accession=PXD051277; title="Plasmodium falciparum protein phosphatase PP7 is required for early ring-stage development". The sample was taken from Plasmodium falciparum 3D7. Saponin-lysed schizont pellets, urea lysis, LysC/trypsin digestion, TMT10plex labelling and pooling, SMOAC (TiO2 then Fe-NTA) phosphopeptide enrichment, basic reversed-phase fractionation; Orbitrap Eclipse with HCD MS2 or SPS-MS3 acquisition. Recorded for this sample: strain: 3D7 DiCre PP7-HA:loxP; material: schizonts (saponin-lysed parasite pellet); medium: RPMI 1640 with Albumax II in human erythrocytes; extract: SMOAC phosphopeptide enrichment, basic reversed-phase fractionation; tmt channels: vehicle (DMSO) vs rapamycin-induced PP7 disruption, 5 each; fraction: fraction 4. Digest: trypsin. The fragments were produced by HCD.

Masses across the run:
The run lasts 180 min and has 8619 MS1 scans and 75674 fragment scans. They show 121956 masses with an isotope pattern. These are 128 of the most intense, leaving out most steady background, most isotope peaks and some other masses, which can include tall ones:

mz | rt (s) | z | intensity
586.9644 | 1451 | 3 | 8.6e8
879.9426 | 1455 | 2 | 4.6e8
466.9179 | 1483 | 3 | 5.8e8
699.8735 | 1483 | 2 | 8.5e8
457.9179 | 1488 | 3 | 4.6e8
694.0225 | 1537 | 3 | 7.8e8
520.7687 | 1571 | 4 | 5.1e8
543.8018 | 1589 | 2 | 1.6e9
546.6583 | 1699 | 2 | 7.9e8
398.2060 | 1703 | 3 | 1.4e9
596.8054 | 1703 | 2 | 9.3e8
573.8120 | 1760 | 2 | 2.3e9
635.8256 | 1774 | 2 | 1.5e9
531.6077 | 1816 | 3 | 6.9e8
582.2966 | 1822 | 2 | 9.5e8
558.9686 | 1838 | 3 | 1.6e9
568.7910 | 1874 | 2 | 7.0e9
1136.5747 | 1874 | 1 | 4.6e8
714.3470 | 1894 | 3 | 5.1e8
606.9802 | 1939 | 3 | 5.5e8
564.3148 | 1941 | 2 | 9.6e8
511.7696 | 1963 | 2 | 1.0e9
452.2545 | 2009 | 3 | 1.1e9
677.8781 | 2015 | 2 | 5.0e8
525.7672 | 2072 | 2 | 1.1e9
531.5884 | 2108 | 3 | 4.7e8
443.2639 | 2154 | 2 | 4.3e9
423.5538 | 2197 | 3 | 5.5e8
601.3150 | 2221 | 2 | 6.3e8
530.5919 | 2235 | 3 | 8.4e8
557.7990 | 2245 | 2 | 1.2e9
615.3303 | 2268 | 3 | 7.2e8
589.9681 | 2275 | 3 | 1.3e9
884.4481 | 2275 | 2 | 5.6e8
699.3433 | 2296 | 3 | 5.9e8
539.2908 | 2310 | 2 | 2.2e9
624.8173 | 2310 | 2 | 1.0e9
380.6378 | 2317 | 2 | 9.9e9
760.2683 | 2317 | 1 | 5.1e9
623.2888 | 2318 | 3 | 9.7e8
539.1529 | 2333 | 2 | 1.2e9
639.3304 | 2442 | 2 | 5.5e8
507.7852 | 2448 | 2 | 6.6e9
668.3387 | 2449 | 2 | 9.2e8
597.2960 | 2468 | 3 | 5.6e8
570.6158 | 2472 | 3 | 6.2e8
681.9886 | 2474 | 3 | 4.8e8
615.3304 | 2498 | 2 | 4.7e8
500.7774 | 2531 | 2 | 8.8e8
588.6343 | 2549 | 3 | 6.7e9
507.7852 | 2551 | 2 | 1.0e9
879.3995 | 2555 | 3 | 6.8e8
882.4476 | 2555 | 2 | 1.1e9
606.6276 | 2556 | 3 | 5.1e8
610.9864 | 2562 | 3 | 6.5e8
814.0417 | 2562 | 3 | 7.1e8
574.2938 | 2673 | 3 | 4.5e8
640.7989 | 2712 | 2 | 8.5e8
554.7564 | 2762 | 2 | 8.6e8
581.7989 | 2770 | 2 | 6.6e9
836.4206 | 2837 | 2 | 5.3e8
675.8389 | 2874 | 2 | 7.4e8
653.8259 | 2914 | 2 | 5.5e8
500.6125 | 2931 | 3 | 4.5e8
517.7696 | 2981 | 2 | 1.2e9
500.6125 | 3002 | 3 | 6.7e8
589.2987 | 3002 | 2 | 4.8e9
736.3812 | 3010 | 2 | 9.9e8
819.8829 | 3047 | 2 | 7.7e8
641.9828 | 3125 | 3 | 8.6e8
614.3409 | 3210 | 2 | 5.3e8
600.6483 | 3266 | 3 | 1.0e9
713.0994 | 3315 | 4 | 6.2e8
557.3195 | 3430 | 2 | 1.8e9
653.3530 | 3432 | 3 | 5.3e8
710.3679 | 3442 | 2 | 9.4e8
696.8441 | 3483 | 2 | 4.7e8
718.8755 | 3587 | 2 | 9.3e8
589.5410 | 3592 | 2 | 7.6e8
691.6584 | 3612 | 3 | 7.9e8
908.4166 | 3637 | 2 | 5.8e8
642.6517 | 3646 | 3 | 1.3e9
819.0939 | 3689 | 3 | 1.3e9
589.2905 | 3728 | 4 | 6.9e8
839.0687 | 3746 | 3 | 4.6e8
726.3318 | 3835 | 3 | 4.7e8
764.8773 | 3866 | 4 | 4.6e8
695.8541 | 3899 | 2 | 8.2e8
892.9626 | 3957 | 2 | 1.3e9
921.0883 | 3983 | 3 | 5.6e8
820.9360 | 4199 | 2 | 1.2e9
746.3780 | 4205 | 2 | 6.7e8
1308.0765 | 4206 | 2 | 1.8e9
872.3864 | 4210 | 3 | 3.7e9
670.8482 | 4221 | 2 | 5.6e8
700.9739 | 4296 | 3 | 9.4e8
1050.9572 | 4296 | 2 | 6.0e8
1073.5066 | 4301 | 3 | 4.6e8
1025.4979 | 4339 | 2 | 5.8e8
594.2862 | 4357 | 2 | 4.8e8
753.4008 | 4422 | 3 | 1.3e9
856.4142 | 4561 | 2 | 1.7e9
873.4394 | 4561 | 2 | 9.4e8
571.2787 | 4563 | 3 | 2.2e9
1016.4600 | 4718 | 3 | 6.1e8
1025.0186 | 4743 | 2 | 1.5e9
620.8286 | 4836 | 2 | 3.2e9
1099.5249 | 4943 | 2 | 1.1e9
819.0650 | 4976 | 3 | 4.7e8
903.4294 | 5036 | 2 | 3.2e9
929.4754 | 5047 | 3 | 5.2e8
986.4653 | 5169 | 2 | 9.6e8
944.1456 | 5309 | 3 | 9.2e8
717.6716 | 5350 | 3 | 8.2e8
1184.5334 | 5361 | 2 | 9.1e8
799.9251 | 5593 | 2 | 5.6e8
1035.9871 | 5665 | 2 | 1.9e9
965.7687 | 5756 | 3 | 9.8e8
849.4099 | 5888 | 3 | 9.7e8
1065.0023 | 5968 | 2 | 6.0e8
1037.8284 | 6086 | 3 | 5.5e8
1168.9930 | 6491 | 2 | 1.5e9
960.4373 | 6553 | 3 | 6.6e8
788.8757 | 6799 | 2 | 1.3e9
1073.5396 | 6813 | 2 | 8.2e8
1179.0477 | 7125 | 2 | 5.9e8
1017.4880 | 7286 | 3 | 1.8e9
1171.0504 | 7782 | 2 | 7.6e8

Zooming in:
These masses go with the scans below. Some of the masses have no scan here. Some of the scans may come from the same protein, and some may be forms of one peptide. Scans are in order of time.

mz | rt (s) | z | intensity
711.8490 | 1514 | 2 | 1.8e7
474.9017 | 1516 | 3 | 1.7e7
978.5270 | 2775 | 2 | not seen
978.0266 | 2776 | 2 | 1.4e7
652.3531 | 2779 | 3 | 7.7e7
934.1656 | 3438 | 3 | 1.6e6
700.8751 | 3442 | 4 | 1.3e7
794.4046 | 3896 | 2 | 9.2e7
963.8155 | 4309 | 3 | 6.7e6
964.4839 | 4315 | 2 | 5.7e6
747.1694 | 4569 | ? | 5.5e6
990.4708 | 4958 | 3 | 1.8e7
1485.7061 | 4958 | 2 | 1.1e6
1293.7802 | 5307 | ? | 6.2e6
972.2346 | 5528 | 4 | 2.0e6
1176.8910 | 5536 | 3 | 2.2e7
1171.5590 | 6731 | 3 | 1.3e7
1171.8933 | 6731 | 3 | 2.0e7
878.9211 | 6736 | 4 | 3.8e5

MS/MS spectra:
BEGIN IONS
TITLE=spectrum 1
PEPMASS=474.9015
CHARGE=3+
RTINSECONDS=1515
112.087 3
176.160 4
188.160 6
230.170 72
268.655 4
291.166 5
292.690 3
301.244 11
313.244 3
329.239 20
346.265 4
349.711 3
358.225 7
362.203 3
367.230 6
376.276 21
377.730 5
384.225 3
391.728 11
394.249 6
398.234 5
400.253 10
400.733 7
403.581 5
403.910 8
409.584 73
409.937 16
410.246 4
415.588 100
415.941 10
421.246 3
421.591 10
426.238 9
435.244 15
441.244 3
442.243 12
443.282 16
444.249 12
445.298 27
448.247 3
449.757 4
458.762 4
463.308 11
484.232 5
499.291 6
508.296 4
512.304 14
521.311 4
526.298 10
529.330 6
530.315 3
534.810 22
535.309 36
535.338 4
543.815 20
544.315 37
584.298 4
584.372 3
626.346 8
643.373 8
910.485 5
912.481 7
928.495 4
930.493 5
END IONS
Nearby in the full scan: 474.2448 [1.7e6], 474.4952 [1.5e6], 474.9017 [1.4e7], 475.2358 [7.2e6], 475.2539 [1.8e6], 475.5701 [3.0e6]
Fragment annotation: y1 = 376.276 | b1 = 329.239 | b2 = 443.282 | y2-H3PO4 = 445.298 | y4-H3PO4^2 = 358.225 | b3-H3PO4 = 512.304 | b4-H3PO4 = 626.346 | b5-H3PO4^2 = 391.728 | a1 = 301.244 | prec-H3PO4^3 = 442.243 | imm(R-NH3) = 112.087 | tag ion = 230.170
Best candidate: [TMT6plex]-VNS[Phospho]NRS[Phospho]K[TMT6plex]
Confidence: near certain, 99%

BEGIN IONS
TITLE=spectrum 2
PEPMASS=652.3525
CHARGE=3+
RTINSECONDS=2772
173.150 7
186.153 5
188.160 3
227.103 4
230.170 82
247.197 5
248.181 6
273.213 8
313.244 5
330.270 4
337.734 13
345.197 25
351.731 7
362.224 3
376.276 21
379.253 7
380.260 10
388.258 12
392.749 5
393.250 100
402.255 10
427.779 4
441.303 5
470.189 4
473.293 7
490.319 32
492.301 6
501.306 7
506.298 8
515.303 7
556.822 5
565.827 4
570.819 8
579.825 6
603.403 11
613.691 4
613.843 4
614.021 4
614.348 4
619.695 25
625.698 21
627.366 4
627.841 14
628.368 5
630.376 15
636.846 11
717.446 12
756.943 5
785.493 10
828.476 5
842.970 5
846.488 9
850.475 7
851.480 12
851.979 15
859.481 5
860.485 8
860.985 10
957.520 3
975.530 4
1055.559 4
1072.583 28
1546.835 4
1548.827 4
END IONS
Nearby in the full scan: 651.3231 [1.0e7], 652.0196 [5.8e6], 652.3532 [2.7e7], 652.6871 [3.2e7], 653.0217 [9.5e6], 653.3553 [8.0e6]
Fragment annotation: y1 = 376.276 | y2 = 490.319 | y3 = 603.403 | y4 = 717.446 | y5 = 846.488 | y6 = 975.530 | y7 = 1072.583 | b1 = 345.197 | b2^2 = 351.731 | y2-NH3 = 473.293 | y5-H2O = 828.476 | y6-H2O = 957.520 | y7-NH3 = 1055.559 | y9-H3PO4^2 = 756.943 | b3-H3PO4 = 785.493 | b3-H3PO4^2 = 393.250 | b5-H3PO4^2 = 506.298 | b6-H3PO4^2 = 570.819 | b7-H3PO4^2 = 627.841 | prec-H3PO4^3 = 619.695 | internal-PE = 227.103 | internal-PEEN = 470.189 | tag ion = 230.170
Best candidate: [TMT6plex]-DK[TMT6plex]T[Phospho]PEENINK[TMT6plex]
Confidence: near certain, 99%

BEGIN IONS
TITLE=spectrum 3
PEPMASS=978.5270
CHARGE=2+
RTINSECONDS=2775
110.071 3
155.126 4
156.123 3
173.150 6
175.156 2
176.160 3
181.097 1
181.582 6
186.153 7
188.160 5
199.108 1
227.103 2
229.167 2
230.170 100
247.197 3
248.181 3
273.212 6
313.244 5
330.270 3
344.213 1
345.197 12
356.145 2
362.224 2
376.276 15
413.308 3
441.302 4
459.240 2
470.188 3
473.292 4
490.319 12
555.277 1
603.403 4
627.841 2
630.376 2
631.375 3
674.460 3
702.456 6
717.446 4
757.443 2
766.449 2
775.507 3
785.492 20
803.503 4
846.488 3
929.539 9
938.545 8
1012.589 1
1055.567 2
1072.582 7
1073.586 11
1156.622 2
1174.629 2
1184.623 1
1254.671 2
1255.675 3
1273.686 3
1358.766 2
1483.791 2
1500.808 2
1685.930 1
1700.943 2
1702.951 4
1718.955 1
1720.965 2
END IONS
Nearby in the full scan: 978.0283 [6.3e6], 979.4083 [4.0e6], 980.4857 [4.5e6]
Fragment annotation: y1 = 376.276 | y2 = 490.319 | y3 = 603.403 | y4 = 717.446 | y5 = 846.488 | y7 = 1072.582 | b1 = 345.197 | b2 = 702.456 | y2-NH3 = 473.292 | y7-NH3 = 1055.567 | b3-H3PO4 = 785.492 | b7-H3PO4 = 1254.671 | b7-H3PO4^2 = 627.841 | a2 = 674.460 | internal-PEE = 356.145 | internal-PEEN = 470.188 | tag ion = 230.170 | y7 M+1 = 1073.586 | b7-H3PO4 M+1 = 1255.675
Best candidate: [TMT6plex]-DK[TMT6plex]T[Phospho]PEENINK[TMT6plex] at M+1
Confidence: near certain, 99%

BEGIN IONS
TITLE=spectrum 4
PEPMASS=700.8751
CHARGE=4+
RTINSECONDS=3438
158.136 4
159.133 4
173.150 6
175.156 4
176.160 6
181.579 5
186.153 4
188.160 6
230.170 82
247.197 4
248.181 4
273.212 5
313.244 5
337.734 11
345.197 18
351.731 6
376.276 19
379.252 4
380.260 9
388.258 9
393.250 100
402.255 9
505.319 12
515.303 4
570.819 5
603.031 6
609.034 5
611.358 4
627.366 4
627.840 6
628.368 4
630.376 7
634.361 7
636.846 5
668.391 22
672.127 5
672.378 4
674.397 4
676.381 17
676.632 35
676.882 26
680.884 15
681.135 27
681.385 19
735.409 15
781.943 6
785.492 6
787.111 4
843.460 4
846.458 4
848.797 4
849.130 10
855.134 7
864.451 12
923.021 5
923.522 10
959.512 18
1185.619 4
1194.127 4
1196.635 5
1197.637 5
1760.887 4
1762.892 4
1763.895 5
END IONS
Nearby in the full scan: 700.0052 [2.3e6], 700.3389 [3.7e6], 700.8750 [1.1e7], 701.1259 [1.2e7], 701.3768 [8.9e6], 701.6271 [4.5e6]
Compared with scan 2, this peptide measures about 845.44 Da heavier. Recurring here: scan 2's b1, b2^2 and y1.
Fragment annotation: y1 = 376.276 | y2 = 505.319 | y3 = 634.361 | y4 = 735.409 | y5 = 864.451 | y6^2 = 611.358 | y9^2 = 781.943 | y10^2 = 846.458 | y12^2 = 959.512 | b1 = 345.197 | b2^2 = 351.731 | b3-H3PO4 = 785.492 | b3-H3PO4^2 = 393.250 | b6-H3PO4^2 = 570.819 | b7-H3PO4^2 = 627.840 | prec-H3PO4^4 = 676.381 | tag ion = 230.170 | prec-H3PO4^4 M+1 = 676.632 | prec-H3PO4^4 M+2 = 676.882
Best candidate: [TMT6plex]-DK[TMT6plex]T[Phospho]PEENINK[TMT6plex]ETEEK[TMT6plex]
Confidence: near certain, 99%

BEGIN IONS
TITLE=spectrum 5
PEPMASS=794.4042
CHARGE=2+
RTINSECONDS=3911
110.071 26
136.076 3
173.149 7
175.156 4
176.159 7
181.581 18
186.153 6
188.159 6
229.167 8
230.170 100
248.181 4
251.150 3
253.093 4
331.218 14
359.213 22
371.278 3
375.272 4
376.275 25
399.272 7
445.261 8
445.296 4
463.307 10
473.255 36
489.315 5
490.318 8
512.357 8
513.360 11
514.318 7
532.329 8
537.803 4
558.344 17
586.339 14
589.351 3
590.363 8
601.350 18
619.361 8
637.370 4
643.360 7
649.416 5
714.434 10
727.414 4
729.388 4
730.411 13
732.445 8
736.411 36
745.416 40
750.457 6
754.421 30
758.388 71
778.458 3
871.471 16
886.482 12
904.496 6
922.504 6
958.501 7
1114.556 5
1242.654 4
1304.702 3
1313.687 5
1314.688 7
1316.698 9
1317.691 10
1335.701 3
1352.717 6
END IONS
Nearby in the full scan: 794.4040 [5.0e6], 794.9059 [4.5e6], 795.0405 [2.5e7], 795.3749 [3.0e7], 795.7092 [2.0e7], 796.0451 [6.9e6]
Fragment annotation: y1 = 376.275 | y2 = 463.307 | b1 = 359.213 | b2 = 473.255 | b3 = 586.339 | b4 = 643.360 | b5 = 758.388 | b6 = 871.471 | b7 = 958.501 | y2-H2O = 445.296 | y3-H3PO4 = 532.329 | y4-H3PO4 = 619.361 | y5-H3PO4 = 732.445 | y7-H3PO4 = 904.496 | b9-H3PO4 = 1114.556 | a1 = 331.218 | a2 = 445.261 | a3 = 558.344 | prec-H3PO4^2 = 745.416 | tag ion = 230.170
Best candidate: [TMT6plex]-ENIGDISS[Phospho]SK[TMT6plex]
Confidence: very likely, 95%

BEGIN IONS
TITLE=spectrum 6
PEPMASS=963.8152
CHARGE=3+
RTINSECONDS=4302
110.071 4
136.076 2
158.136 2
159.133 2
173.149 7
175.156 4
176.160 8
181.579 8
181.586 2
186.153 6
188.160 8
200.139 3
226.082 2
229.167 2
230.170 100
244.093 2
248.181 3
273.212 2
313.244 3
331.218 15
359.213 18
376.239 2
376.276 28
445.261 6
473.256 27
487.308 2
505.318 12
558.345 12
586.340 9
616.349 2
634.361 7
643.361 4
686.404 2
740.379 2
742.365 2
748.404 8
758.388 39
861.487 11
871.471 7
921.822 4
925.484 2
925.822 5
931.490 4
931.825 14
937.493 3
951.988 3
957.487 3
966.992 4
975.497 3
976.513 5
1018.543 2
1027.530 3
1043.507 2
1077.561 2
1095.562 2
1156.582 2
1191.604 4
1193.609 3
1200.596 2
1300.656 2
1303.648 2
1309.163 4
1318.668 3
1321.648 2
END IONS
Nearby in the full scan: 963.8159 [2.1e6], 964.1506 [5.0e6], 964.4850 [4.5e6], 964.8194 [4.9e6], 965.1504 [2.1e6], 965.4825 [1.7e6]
Fragment annotation: y1 = 376.276 | y2 = 505.318 | y3 = 634.361 | y4 = 748.404 | y5 = 861.487 | y6 = 976.513 | y7 = 1077.561 | y8 = 1191.604 | b1 = 359.213 | b2 = 473.256 | b3 = 586.340 | b4 = 643.361 | b5 = 758.388 | b6 = 871.471 | y2-H2O = 487.308 | y3-H2O = 616.349 | b5-H2O = 740.379 | b8-H3PO4 = 1027.530 | a1 = 331.218 | a2 = 445.261 | a3 = 558.345 | internal-EN-H2O = 226.082 | internal-EN = 244.093 | tag ion = 230.170
Best candidate: [TMT6plex]-ENIGDISS[Phospho]SK[TMT6plex]ENTDINEEK[TMT6plex]
Confidence: toss-up, 40%
Other contenders: [TMT6plex]-ENIGDIS[Phospho]SSK[TMT6plex]ENTDINEEK[TMT6plex] - toss-up, 40%; [TMT6plex]-ENIGDISSS[Phospho]K[TMT6plex]ENTDINEEK[TMT6plex] - long shot, 20%

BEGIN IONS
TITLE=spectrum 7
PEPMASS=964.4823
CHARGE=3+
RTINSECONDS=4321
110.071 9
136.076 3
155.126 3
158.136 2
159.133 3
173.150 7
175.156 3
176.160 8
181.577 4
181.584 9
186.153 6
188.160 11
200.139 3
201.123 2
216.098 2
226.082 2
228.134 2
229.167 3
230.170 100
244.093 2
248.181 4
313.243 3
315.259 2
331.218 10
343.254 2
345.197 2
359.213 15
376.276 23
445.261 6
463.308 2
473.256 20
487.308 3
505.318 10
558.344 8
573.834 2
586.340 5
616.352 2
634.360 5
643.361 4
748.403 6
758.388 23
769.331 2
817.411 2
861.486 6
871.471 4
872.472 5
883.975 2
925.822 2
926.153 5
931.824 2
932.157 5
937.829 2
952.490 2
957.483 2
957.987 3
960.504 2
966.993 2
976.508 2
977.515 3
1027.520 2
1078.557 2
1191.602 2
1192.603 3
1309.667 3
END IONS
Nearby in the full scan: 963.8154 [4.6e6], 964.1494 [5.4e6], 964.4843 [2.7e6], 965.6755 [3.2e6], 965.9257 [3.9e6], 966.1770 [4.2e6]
Fragment annotation: y1 = 376.276 | y2 = 505.318 | y3 = 634.360 | y4 = 748.403 | y5 = 861.486 | y6 = 976.508 | y8 = 1191.602 | b1 = 359.213 | b2 = 473.256 | b3 = 586.340 | b4 = 643.361 | b5 = 758.388 | b6 = 871.471 | y2-H2O = 487.308 | y3-H2O = 616.352 | b8-H3PO4 = 1027.520 | a1 = 331.218 | a2 = 445.261 | a3 = 558.344 | tag ion = 230.170 | b6 M+1 = 872.472 | y6 M+1 = 977.515 | y8 M+1 = 1192.603
Best candidate: [TMT6plex]-ENIGDIS[Phospho]SSK[TMT6plex]ENTDINEEK[TMT6plex] at M+2
Confidence: toss-up, 40%
Other contenders: [TMT6plex]-ENIGDISS[Phospho]SK[TMT6plex]ENTDINEEK[TMT6plex] at M+2 - toss-up, 40%; [TMT6plex]-ENIGDISSS[Phospho]K[TMT6plex]ENTDINEEK[TMT6plex] at M+2 - long shot, 15%

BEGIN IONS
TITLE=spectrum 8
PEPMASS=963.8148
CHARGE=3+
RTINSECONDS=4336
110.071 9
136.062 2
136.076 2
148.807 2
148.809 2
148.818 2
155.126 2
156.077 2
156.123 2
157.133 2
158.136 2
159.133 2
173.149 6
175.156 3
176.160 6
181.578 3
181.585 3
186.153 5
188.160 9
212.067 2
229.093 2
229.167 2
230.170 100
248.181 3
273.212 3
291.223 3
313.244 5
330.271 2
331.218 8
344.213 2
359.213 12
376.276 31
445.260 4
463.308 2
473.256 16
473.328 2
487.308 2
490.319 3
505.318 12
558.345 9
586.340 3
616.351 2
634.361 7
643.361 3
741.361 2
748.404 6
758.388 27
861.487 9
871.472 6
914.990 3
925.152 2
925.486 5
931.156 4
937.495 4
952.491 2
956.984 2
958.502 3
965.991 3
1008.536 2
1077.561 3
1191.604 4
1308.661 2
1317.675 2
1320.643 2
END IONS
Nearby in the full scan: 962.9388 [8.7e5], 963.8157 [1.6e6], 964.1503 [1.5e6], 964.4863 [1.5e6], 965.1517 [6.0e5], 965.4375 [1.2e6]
Fragment annotation: y1 = 376.276 | y2 = 505.318 | y3 = 634.361 | y4 = 748.404 | y5 = 861.487 | y7 = 1077.561 | y8 = 1191.604 | y9 = 1320.643 | b1 = 359.213 | b2 = 473.256 | b3 = 586.340 | b4 = 643.361 | b5 = 758.388 | b6 = 871.472 | b7 = 958.502 | y2-H2O = 487.308 | y3-H2O = 616.351 | b5-NH3 = 741.361 | b14-H3PO4^2 = 965.991 | a1 = 331.218 | a2 = 445.260 | a3 = 558.345 | prec-H3PO4^3 = 931.156 | tag ion = 230.170
Best candidate: [TMT6plex]-ENIGDISS[Phospho]SK[TMT6plex]ENTDINEEK[TMT6plex]
Confidence: toss-up, 50%
Other contenders: [TMT6plex]-ENIGDISSS[Phospho]K[TMT6plex]ENTDINEEK[TMT6plex] - toss-up, 40%; [TMT6plex]-ENIGDIS[Phospho]SSK[TMT6plex]ENTDINEEK[TMT6plex] - long shot, 10%

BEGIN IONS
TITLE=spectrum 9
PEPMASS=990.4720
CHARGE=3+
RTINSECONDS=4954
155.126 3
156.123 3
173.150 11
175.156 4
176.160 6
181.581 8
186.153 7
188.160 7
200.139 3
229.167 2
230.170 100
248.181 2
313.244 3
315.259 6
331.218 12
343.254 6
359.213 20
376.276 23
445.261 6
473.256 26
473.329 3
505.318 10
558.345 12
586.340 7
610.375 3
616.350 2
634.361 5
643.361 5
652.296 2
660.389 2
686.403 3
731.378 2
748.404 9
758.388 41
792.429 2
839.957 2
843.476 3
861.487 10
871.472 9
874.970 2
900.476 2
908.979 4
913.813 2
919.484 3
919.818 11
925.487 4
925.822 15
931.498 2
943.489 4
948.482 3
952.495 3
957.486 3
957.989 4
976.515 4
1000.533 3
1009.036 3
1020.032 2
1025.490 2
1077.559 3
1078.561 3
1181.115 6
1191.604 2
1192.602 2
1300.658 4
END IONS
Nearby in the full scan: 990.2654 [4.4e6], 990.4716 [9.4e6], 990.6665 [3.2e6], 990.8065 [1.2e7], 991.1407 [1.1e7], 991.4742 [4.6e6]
Fragment annotation: y1 = 376.276 | y2 = 505.318 | y3 = 634.361 | y4 = 748.404 | y5 = 861.487 | y6 = 976.515 | y7 = 1077.559 | y8 = 1191.604 | b1 = 359.213 | b2 = 473.256 | b3 = 586.340 | b4 = 643.361 | b5 = 758.388 | b6 = 871.472 | y3-H2O = 616.350 | y4-NH3 = 731.378 | y5-H2O = 843.476 | a1 = 331.218 | a2 = 445.261 | a3 = 558.345 | tag ion = 230.170 | y7 M+1 = 1078.561 | y8 M+1 = 1192.602
Best candidate: [TMT6plex]-ENIGDISS[Phospho]S[Phospho]K[TMT6plex]ENTDINEEK[TMT6plex]
Confidence: long shot, 35%
Other contenders: [TMT6plex]-ENIGDIS[Phospho]S[Phospho]SK[TMT6plex]ENTDINEEK[TMT6plex] - long shot, 35%; [TMT6plex]-ENIGDIS[Phospho]SS[Phospho]K[TMT6plex]ENTDINEEK[TMT6plex] - long shot, 25%

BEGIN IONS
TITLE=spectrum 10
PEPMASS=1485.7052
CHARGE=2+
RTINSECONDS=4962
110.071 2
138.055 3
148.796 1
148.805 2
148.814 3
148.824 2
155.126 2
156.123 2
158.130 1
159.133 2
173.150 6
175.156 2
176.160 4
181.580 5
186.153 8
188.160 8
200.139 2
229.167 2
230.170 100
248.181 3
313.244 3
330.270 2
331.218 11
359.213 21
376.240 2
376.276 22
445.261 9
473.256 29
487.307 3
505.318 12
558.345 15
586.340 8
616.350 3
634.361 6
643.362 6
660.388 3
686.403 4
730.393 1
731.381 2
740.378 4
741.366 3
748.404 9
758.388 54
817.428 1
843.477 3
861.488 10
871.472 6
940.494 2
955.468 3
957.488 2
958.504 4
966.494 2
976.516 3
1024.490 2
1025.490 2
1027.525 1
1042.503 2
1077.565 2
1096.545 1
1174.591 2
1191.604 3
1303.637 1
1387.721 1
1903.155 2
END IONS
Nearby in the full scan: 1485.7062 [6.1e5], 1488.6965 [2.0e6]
Fragment annotation: y1 = 376.276 | y2 = 505.318 | y3 = 634.361 | y4 = 748.404 | y5 = 861.488 | y6 = 976.516 | y7 = 1077.565 | y8 = 1191.604 | b1 = 359.213 | b2 = 473.256 | b3 = 586.340 | b4 = 643.362 | b5 = 758.388 | b6 = 871.472 | b7 = 958.504 | y2-H2O = 487.307 | y3-H2O = 616.350 | y4-H2O = 730.393 | y4-NH3 = 731.381 | y5-H2O = 843.477 | b5-H2O = 740.378 | b5-NH3 = 741.366 | b7-H2O = 940.494 | b8-H3PO4 = 1027.525 | a1 = 331.218 | a2 = 445.261 | a3 = 558.345 | tag ion = 230.170
Best candidate: [TMT6plex]-ENIGDISS[Phospho]S[Phospho]K[TMT6plex]ENTDINEEK[TMT6plex] at M+1
Confidence: very likely, 90%
Other contenders: [TMT6plex]-ENIGDIS[Phospho]SS[Phospho]K[TMT6plex]ENTDINEEK[TMT6plex] at M+1 - long shot, 5%

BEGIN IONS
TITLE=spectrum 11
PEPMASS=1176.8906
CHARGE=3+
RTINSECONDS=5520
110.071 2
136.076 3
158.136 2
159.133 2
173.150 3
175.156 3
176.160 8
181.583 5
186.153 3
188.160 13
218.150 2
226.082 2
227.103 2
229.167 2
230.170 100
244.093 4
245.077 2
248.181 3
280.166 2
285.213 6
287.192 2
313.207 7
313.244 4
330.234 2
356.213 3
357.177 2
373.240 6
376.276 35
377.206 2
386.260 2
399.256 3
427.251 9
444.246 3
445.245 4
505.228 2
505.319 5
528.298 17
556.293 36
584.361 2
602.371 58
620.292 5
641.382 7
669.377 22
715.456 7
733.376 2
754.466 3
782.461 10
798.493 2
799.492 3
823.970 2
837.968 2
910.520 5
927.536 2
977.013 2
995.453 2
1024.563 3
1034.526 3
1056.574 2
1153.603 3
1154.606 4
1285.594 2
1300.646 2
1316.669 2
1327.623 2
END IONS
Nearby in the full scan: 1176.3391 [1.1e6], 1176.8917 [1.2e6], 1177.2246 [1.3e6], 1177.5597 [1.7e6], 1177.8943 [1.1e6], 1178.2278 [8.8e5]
Fragment annotation: y1 = 376.276 | y2 = 505.319 | y3 = 602.371 | y4 = 715.456 | b1 = 377.206 | b3 = 620.292 | b4 = 733.376 | y3-H2O = 584.361 | y5-H3PO4 = 798.493 | y6-H3PO4 = 927.536 | y7-H3PO4 = 1056.574 | y9-H3PO4 = 1300.646 | b2-CH4SO = 427.251 | b3-CH4SO = 556.293 | b4-CH4SO = 669.377 | b5-CH4SO = 782.461 | b6-CH4SO = 910.520 | b7-CH4SO = 1024.563 | b8-CH4SO = 1153.603 | b9-CH4SO = 1316.669 | internal-NEI = 357.177 | imm(Y) = 136.076 | tag ion = 230.170 | y5-H3PO4 M+1 = 799.492 | b8-CH4SO M+1 = 1154.606
Best candidate: [TMT6plex]-M[Oxidation]NEIIQNEYK[TMT6plex]YDDEDEET[Phospho]IPEK[TMT6plex]
Confidence: very likely, 95%

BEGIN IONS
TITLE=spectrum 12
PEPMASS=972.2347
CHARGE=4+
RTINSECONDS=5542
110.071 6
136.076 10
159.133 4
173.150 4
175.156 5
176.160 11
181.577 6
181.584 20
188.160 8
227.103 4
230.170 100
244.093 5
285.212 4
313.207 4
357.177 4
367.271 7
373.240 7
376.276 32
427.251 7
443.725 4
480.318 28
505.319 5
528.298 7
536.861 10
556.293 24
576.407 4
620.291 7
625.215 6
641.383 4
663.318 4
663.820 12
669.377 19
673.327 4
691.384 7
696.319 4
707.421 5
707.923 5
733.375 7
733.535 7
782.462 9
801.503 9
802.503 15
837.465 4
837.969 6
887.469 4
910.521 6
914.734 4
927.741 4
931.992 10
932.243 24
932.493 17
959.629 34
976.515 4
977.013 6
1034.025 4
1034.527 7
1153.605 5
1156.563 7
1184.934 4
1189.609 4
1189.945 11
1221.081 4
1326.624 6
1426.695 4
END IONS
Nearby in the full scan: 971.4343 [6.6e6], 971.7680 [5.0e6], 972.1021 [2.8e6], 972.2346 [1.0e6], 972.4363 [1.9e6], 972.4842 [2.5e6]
Compared with scan 11, this peptide measures about 357.26 Da heavier. The peaks in common include scan 11's b3, b4 and y1. Moved by the same mass: that scan's y3 to 959.629 (y4 here).
Fragment annotation: y1 = 376.276 | y2 = 733.535 | y2^2 = 367.271 | y4 = 959.629 | y4^2 = 480.318 | y5^2 = 536.861 | b3 = 620.291 | b4 = 733.375 | y8-H3PO4^2 = 707.421 | b2-CH4SO = 427.251 | b3-CH4SO = 556.293 | b4-CH4SO = 669.377 | b5-CH4SO = 782.462 | b6-CH4SO = 910.521 | b8-CH4SO = 1153.605 | internal-NEI = 357.177 | imm(Y) = 136.076 | tag ion = 230.170 | y8-H3PO4^2 M+1 = 707.923
Best candidate: [TMT6plex]-M[Oxidation]NEIIQNEYK[TMT6plex]YDDEDEET[Phospho]IPEK[TMT6plex]K[TMT6plex]
Confidence: likely, 75%
Other contenders: [TMT6plex]-M[Oxidation]NEIIQNEY[Phospho]K[TMT6plex]YDDEDEETIPEK[TMT6plex]K[TMT6plex] - long shot, 10%; [TMT6plex]-M[Oxidation]NEIIQNEYK[TMT6plex]Y[Phospho]DDEDEETIPEK[TMT6plex]K[TMT6plex] - long shot, 5%

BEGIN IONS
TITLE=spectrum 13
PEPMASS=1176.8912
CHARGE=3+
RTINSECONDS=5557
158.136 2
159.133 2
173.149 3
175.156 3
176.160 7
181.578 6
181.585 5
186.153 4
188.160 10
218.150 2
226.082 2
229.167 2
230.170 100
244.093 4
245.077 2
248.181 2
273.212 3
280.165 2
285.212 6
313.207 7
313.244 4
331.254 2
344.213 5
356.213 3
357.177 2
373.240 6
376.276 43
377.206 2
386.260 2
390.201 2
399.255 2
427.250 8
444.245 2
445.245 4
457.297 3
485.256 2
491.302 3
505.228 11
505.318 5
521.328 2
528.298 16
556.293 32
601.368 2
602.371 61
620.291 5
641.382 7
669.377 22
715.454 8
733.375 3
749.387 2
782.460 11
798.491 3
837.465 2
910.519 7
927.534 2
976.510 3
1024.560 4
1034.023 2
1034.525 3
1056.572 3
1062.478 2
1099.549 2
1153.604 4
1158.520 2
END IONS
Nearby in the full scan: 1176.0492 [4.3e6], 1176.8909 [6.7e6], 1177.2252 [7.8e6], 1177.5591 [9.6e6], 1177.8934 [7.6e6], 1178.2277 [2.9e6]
The same precursor as scan 11. Shared peaks include that scan's b1, b3, b4, y1, y2, y3 and y4.
Fragment annotation: y1 = 376.276 | y2 = 505.318 | y3 = 602.371 | y4 = 715.454 | b1 = 377.206 | b3 = 620.291 | b4 = 733.375 | y5-H3PO4 = 798.491 | y6-H3PO4 = 927.534 | y7-H3PO4 = 1056.572 | b2-CH4SO = 427.250 | b3-CH4SO = 556.293 | b4-CH4SO = 669.377 | b5-CH4SO = 782.460 | b6-CH4SO = 910.519 | b7-CH4SO = 1024.560 | b8-CH4SO = 1153.604 | internal-NEI = 357.177 | tag ion = 230.170
Best candidate: [TMT6plex]-M[Oxidation]NEIIQNEYK[TMT6plex]YDDEDEET[Phospho]IPEK[TMT6plex]
Confidence: very likely, 85%

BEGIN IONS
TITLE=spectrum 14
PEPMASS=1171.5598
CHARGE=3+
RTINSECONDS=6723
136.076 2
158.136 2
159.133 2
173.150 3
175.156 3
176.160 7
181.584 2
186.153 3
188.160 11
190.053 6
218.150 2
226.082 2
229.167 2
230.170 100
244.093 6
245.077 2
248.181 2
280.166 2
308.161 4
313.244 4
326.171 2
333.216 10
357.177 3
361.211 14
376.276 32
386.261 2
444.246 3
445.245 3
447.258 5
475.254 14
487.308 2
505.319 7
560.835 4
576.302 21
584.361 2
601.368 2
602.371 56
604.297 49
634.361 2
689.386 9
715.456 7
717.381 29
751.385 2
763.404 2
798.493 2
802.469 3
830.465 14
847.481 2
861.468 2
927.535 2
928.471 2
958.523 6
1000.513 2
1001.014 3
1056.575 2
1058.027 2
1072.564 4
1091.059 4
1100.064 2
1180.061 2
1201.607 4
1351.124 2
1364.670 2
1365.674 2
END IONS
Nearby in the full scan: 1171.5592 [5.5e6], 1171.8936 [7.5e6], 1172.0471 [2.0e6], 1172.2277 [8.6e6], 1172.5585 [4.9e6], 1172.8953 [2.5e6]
Against scan 11, the neutral mass is about 15.99 Da lighter. Shared peaks include scan 11's y1, y2, y3 and y4. Moved by the same mass: scan 11's b1 to 361.211, b3 to 604.297, b4 to 717.381.
Fragment annotation: y1 = 376.276 | y2 = 505.319 | y3 = 602.371 | y4 = 715.456 | b1 = 361.211 | b2 = 475.254 | b3 = 604.297 | b4 = 717.381 | b5 = 830.465 | b6 = 958.523 | b7 = 1072.564 | b8 = 1201.607 | b9 = 1364.670 | b10^2 = 861.468 | b12^2 = 1000.513 | b13^2 = 1058.027 | b15^2 = 1180.061 | y2-H2O = 487.308 | y3-H2O = 584.361 | y5-H3PO4 = 798.493 | y6-H3PO4 = 927.535 | y7-H3PO4 = 1056.575 | a1 = 333.216 | a2 = 447.258 | a3 = 576.302 | a4 = 689.386 | a5 = 802.469 | internal-NE-H2O = 226.082 | internal-NE = 244.093 | internal-DE = 245.077 | internal-NEI = 357.177 | internal-K[TMT6plex]YDD = 751.385 | imm(Y) = 136.076 | tag ion = 230.170 | b12^2 M+1 = 1001.014 | b9 M+1 = 1365.674
Best candidate: [TMT6plex]-MNEIIQNEYK[TMT6plex]YDDEDEET[Phospho]IPEK[TMT6plex]
Confidence: near certain, 99%

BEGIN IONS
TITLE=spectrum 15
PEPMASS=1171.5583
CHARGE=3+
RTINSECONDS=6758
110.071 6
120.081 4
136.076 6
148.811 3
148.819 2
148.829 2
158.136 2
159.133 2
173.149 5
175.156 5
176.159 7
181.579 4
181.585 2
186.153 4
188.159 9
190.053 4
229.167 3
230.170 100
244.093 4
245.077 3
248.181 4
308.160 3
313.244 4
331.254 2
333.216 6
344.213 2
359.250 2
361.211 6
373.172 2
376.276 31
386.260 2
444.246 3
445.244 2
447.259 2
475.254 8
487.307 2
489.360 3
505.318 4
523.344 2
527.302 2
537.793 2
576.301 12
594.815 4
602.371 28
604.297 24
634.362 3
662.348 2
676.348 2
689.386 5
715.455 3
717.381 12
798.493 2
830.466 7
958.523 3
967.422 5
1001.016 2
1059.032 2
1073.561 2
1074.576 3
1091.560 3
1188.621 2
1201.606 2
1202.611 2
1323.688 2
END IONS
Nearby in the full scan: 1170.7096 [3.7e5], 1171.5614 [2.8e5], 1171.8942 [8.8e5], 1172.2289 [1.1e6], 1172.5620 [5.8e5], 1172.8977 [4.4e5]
Fragment annotation: y1 = 376.276 | y2 = 505.318 | y3 = 602.371 | y4 = 715.455 | b1 = 361.211 | b2 = 475.254 | b3 = 604.297 | b4 = 717.381 | b5 = 830.466 | b6 = 958.523 | b8 = 1201.606 | y1-NH3 = 359.250 | y2-H2O = 487.307 | y5-H3PO4 = 798.493 | a1 = 333.216 | a2 = 447.259 | a3 = 576.301 | a4 = 689.386 | imm(Y) = 136.076 | tag ion = 230.170 | b8 M+1 = 1202.611
Best candidate: [TMT6plex]-MNEIIQNEYK[TMT6plex]YDDEDEET[Phospho]IPEK[TMT6plex]
Confidence: toss-up, 40%
Other contenders: [TMT6plex]-MNEIIQNEYK[TMT6plex]Y[Phospho]DDEDEETIPEK[TMT6plex] - long shot, 30%; [TMT6plex]-MNEIIQNEY[Phospho]K[TMT6plex]YDDEDEETIPEK[TMT6plex] - long shot, 25%

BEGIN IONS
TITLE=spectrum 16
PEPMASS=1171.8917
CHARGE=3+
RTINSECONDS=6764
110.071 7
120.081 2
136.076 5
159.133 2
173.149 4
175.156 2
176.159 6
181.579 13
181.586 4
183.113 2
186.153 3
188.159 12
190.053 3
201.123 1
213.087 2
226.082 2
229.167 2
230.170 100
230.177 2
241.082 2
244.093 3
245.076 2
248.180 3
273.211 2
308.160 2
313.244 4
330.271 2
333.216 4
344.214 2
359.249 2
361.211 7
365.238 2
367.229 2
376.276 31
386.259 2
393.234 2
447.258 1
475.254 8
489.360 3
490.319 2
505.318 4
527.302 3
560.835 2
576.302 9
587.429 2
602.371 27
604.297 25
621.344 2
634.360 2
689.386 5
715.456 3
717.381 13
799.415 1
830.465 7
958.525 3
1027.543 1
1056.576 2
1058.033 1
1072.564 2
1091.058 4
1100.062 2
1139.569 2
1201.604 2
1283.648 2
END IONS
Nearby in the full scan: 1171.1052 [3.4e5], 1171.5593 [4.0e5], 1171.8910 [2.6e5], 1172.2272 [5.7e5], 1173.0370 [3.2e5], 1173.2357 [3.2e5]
Fragment annotation: y1 = 376.276 | y2 = 505.318 | y3 = 602.371 | y4 = 715.456 | b1 = 361.211 | b2 = 475.254 | b3 = 604.297 | b4 = 717.381 | b5 = 830.465 | b6 = 958.525 | b7 = 1072.564 | b8 = 1201.604 | b13^2 = 1058.033 | y1-NH3 = 359.249 | y7-H3PO4 = 1056.576 | a1 = 333.216 | a2 = 447.258 | a3 = 576.302 | a4 = 689.386 | internal-NE-H2O = 226.082 | internal-NE = 244.093 | internal-DE = 245.076 | internal-YK[TMT6plex]YD = 799.415 | imm(Y) = 136.076 | tag ion = 230.170
Best candidate: [TMT6plex]-MNEIIQNEYK[TMT6plex]YDDEDEET[Phospho]IPEK[TMT6plex] at M+1
Confidence: very likely, 85%
Other contenders: [TMT6plex]-MNEIIQNEYK[TMT6plex]Y[Phospho]DDEDEETIPEK[TMT6plex] at M+1 - long shot, 5%; [TMT6plex]-MNEIIQNEY[Phospho]K[TMT6plex]YDDEDEETIPEK[TMT6plex] at M+1 - long shot, 5%

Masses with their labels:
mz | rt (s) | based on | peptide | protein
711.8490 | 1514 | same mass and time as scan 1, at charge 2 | [TMT6plex]-VNS[Phospho]NRS[Phospho]K[TMT6plex] | Pantothenate transporter (O96156)
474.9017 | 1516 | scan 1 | [TMT6plex]-VNS[Phospho]NRS[Phospho]K[TMT6plex] | Pantothenate transporter (O96156)
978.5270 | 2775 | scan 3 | [TMT6plex]-DK[TMT6plex]T[Phospho]PEENINK[TMT6plex] at M+1 | Prefoldin subunit 5, putative (Q8II82)
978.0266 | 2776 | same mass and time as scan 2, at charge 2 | [TMT6plex]-DK[TMT6plex]T[Phospho]PEENINK[TMT6plex] | Prefoldin subunit 5, putative (Q8II82)
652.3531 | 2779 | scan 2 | [TMT6plex]-DK[TMT6plex]T[Phospho]PEENINK[TMT6plex] | Prefoldin subunit 5, putative (Q8II82)
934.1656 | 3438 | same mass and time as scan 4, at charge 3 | [TMT6plex]-DK[TMT6plex]T[Phospho]PEENINK[TMT6plex]ETEEK[TMT6plex] | Prefoldin subunit 5, putative (Q8II82)
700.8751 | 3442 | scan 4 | [TMT6plex]-DK[TMT6plex]T[Phospho]PEENINK[TMT6plex]ETEEK[TMT6plex] | Prefoldin subunit 5, putative (Q8II82)
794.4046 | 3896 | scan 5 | [TMT6plex]-ENIGDISS[Phospho]SK[TMT6plex] | Prefoldin subunit 5, putative (Q8II82)
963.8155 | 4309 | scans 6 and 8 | [TMT6plex]-ENIGDISS[Phospho]SK[TMT6plex]ENTDINEEK[TMT6plex] (site uncertain) | Prefoldin subunit 5, putative (Q8II82)
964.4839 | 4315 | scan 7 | [TMT6plex]-ENIGDIS[Phospho]SSK[TMT6plex]ENTDINEEK[TMT6plex] at M+2 (site uncertain) | Prefoldin subunit 5, putative (Q8II82)
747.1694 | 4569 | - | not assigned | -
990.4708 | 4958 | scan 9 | [TMT6plex]-ENIGDISS[Phospho]S[Phospho]K[TMT6plex]ENTDINEEK[TMT6plex] (site uncertain) | Prefoldin subunit 5, putative (Q8II82)
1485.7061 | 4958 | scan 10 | [TMT6plex]-ENIGDISS[Phospho]S[Phospho]K[TMT6plex]ENTDINEEK[TMT6plex] at M+1 (site uncertain) | Prefoldin subunit 5, putative (Q8II82)
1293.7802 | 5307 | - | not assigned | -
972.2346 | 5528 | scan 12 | [TMT6plex]-M[Oxidation]NEIIQNEYK[TMT6plex]YDDEDEET[Phospho]IPEK[TMT6plex]K[TMT6plex] (site uncertain) | Pantothenate transporter (O96156)
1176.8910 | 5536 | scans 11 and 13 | [TMT6plex]-M[Oxidation]NEIIQNEYK[TMT6plex]YDDEDEET[Phospho]IPEK[TMT6plex] | Pantothenate transporter (O96156)
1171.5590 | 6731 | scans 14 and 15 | [TMT6plex]-MNEIIQNEYK[TMT6plex]YDDEDEET[Phospho]IPEK[TMT6plex] | Pantothenate transporter (O96156)
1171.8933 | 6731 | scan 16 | [TMT6plex]-MNEIIQNEYK[TMT6plex]YDDEDEET[Phospho]IPEK[TMT6plex] at M+1 (site uncertain) | Pantothenate transporter (O96156)
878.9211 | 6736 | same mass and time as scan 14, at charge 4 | [TMT6plex]-MNEIIQNEYK[TMT6plex]YDDEDEET[Phospho]IPEK[TMT6plex] | Pantothenate transporter (O96156)

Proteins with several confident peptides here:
- Scans 1, 11, 12, 13, 14, 15 and 16: 3 peptides of Pantothenate transporter (PF3D7_0206200, O96156). These scans cover residues 43-49 and 540-562 of its 565 residues.
- Scans 2, 3, 4, 5, 6, 7, 8, 9 and 10: 4 peptides of Prefoldin subunit 5, putative (PF3D7_1128100, Q8II82). These scans cover residues 97-111 and 115-133 of its 248 residues.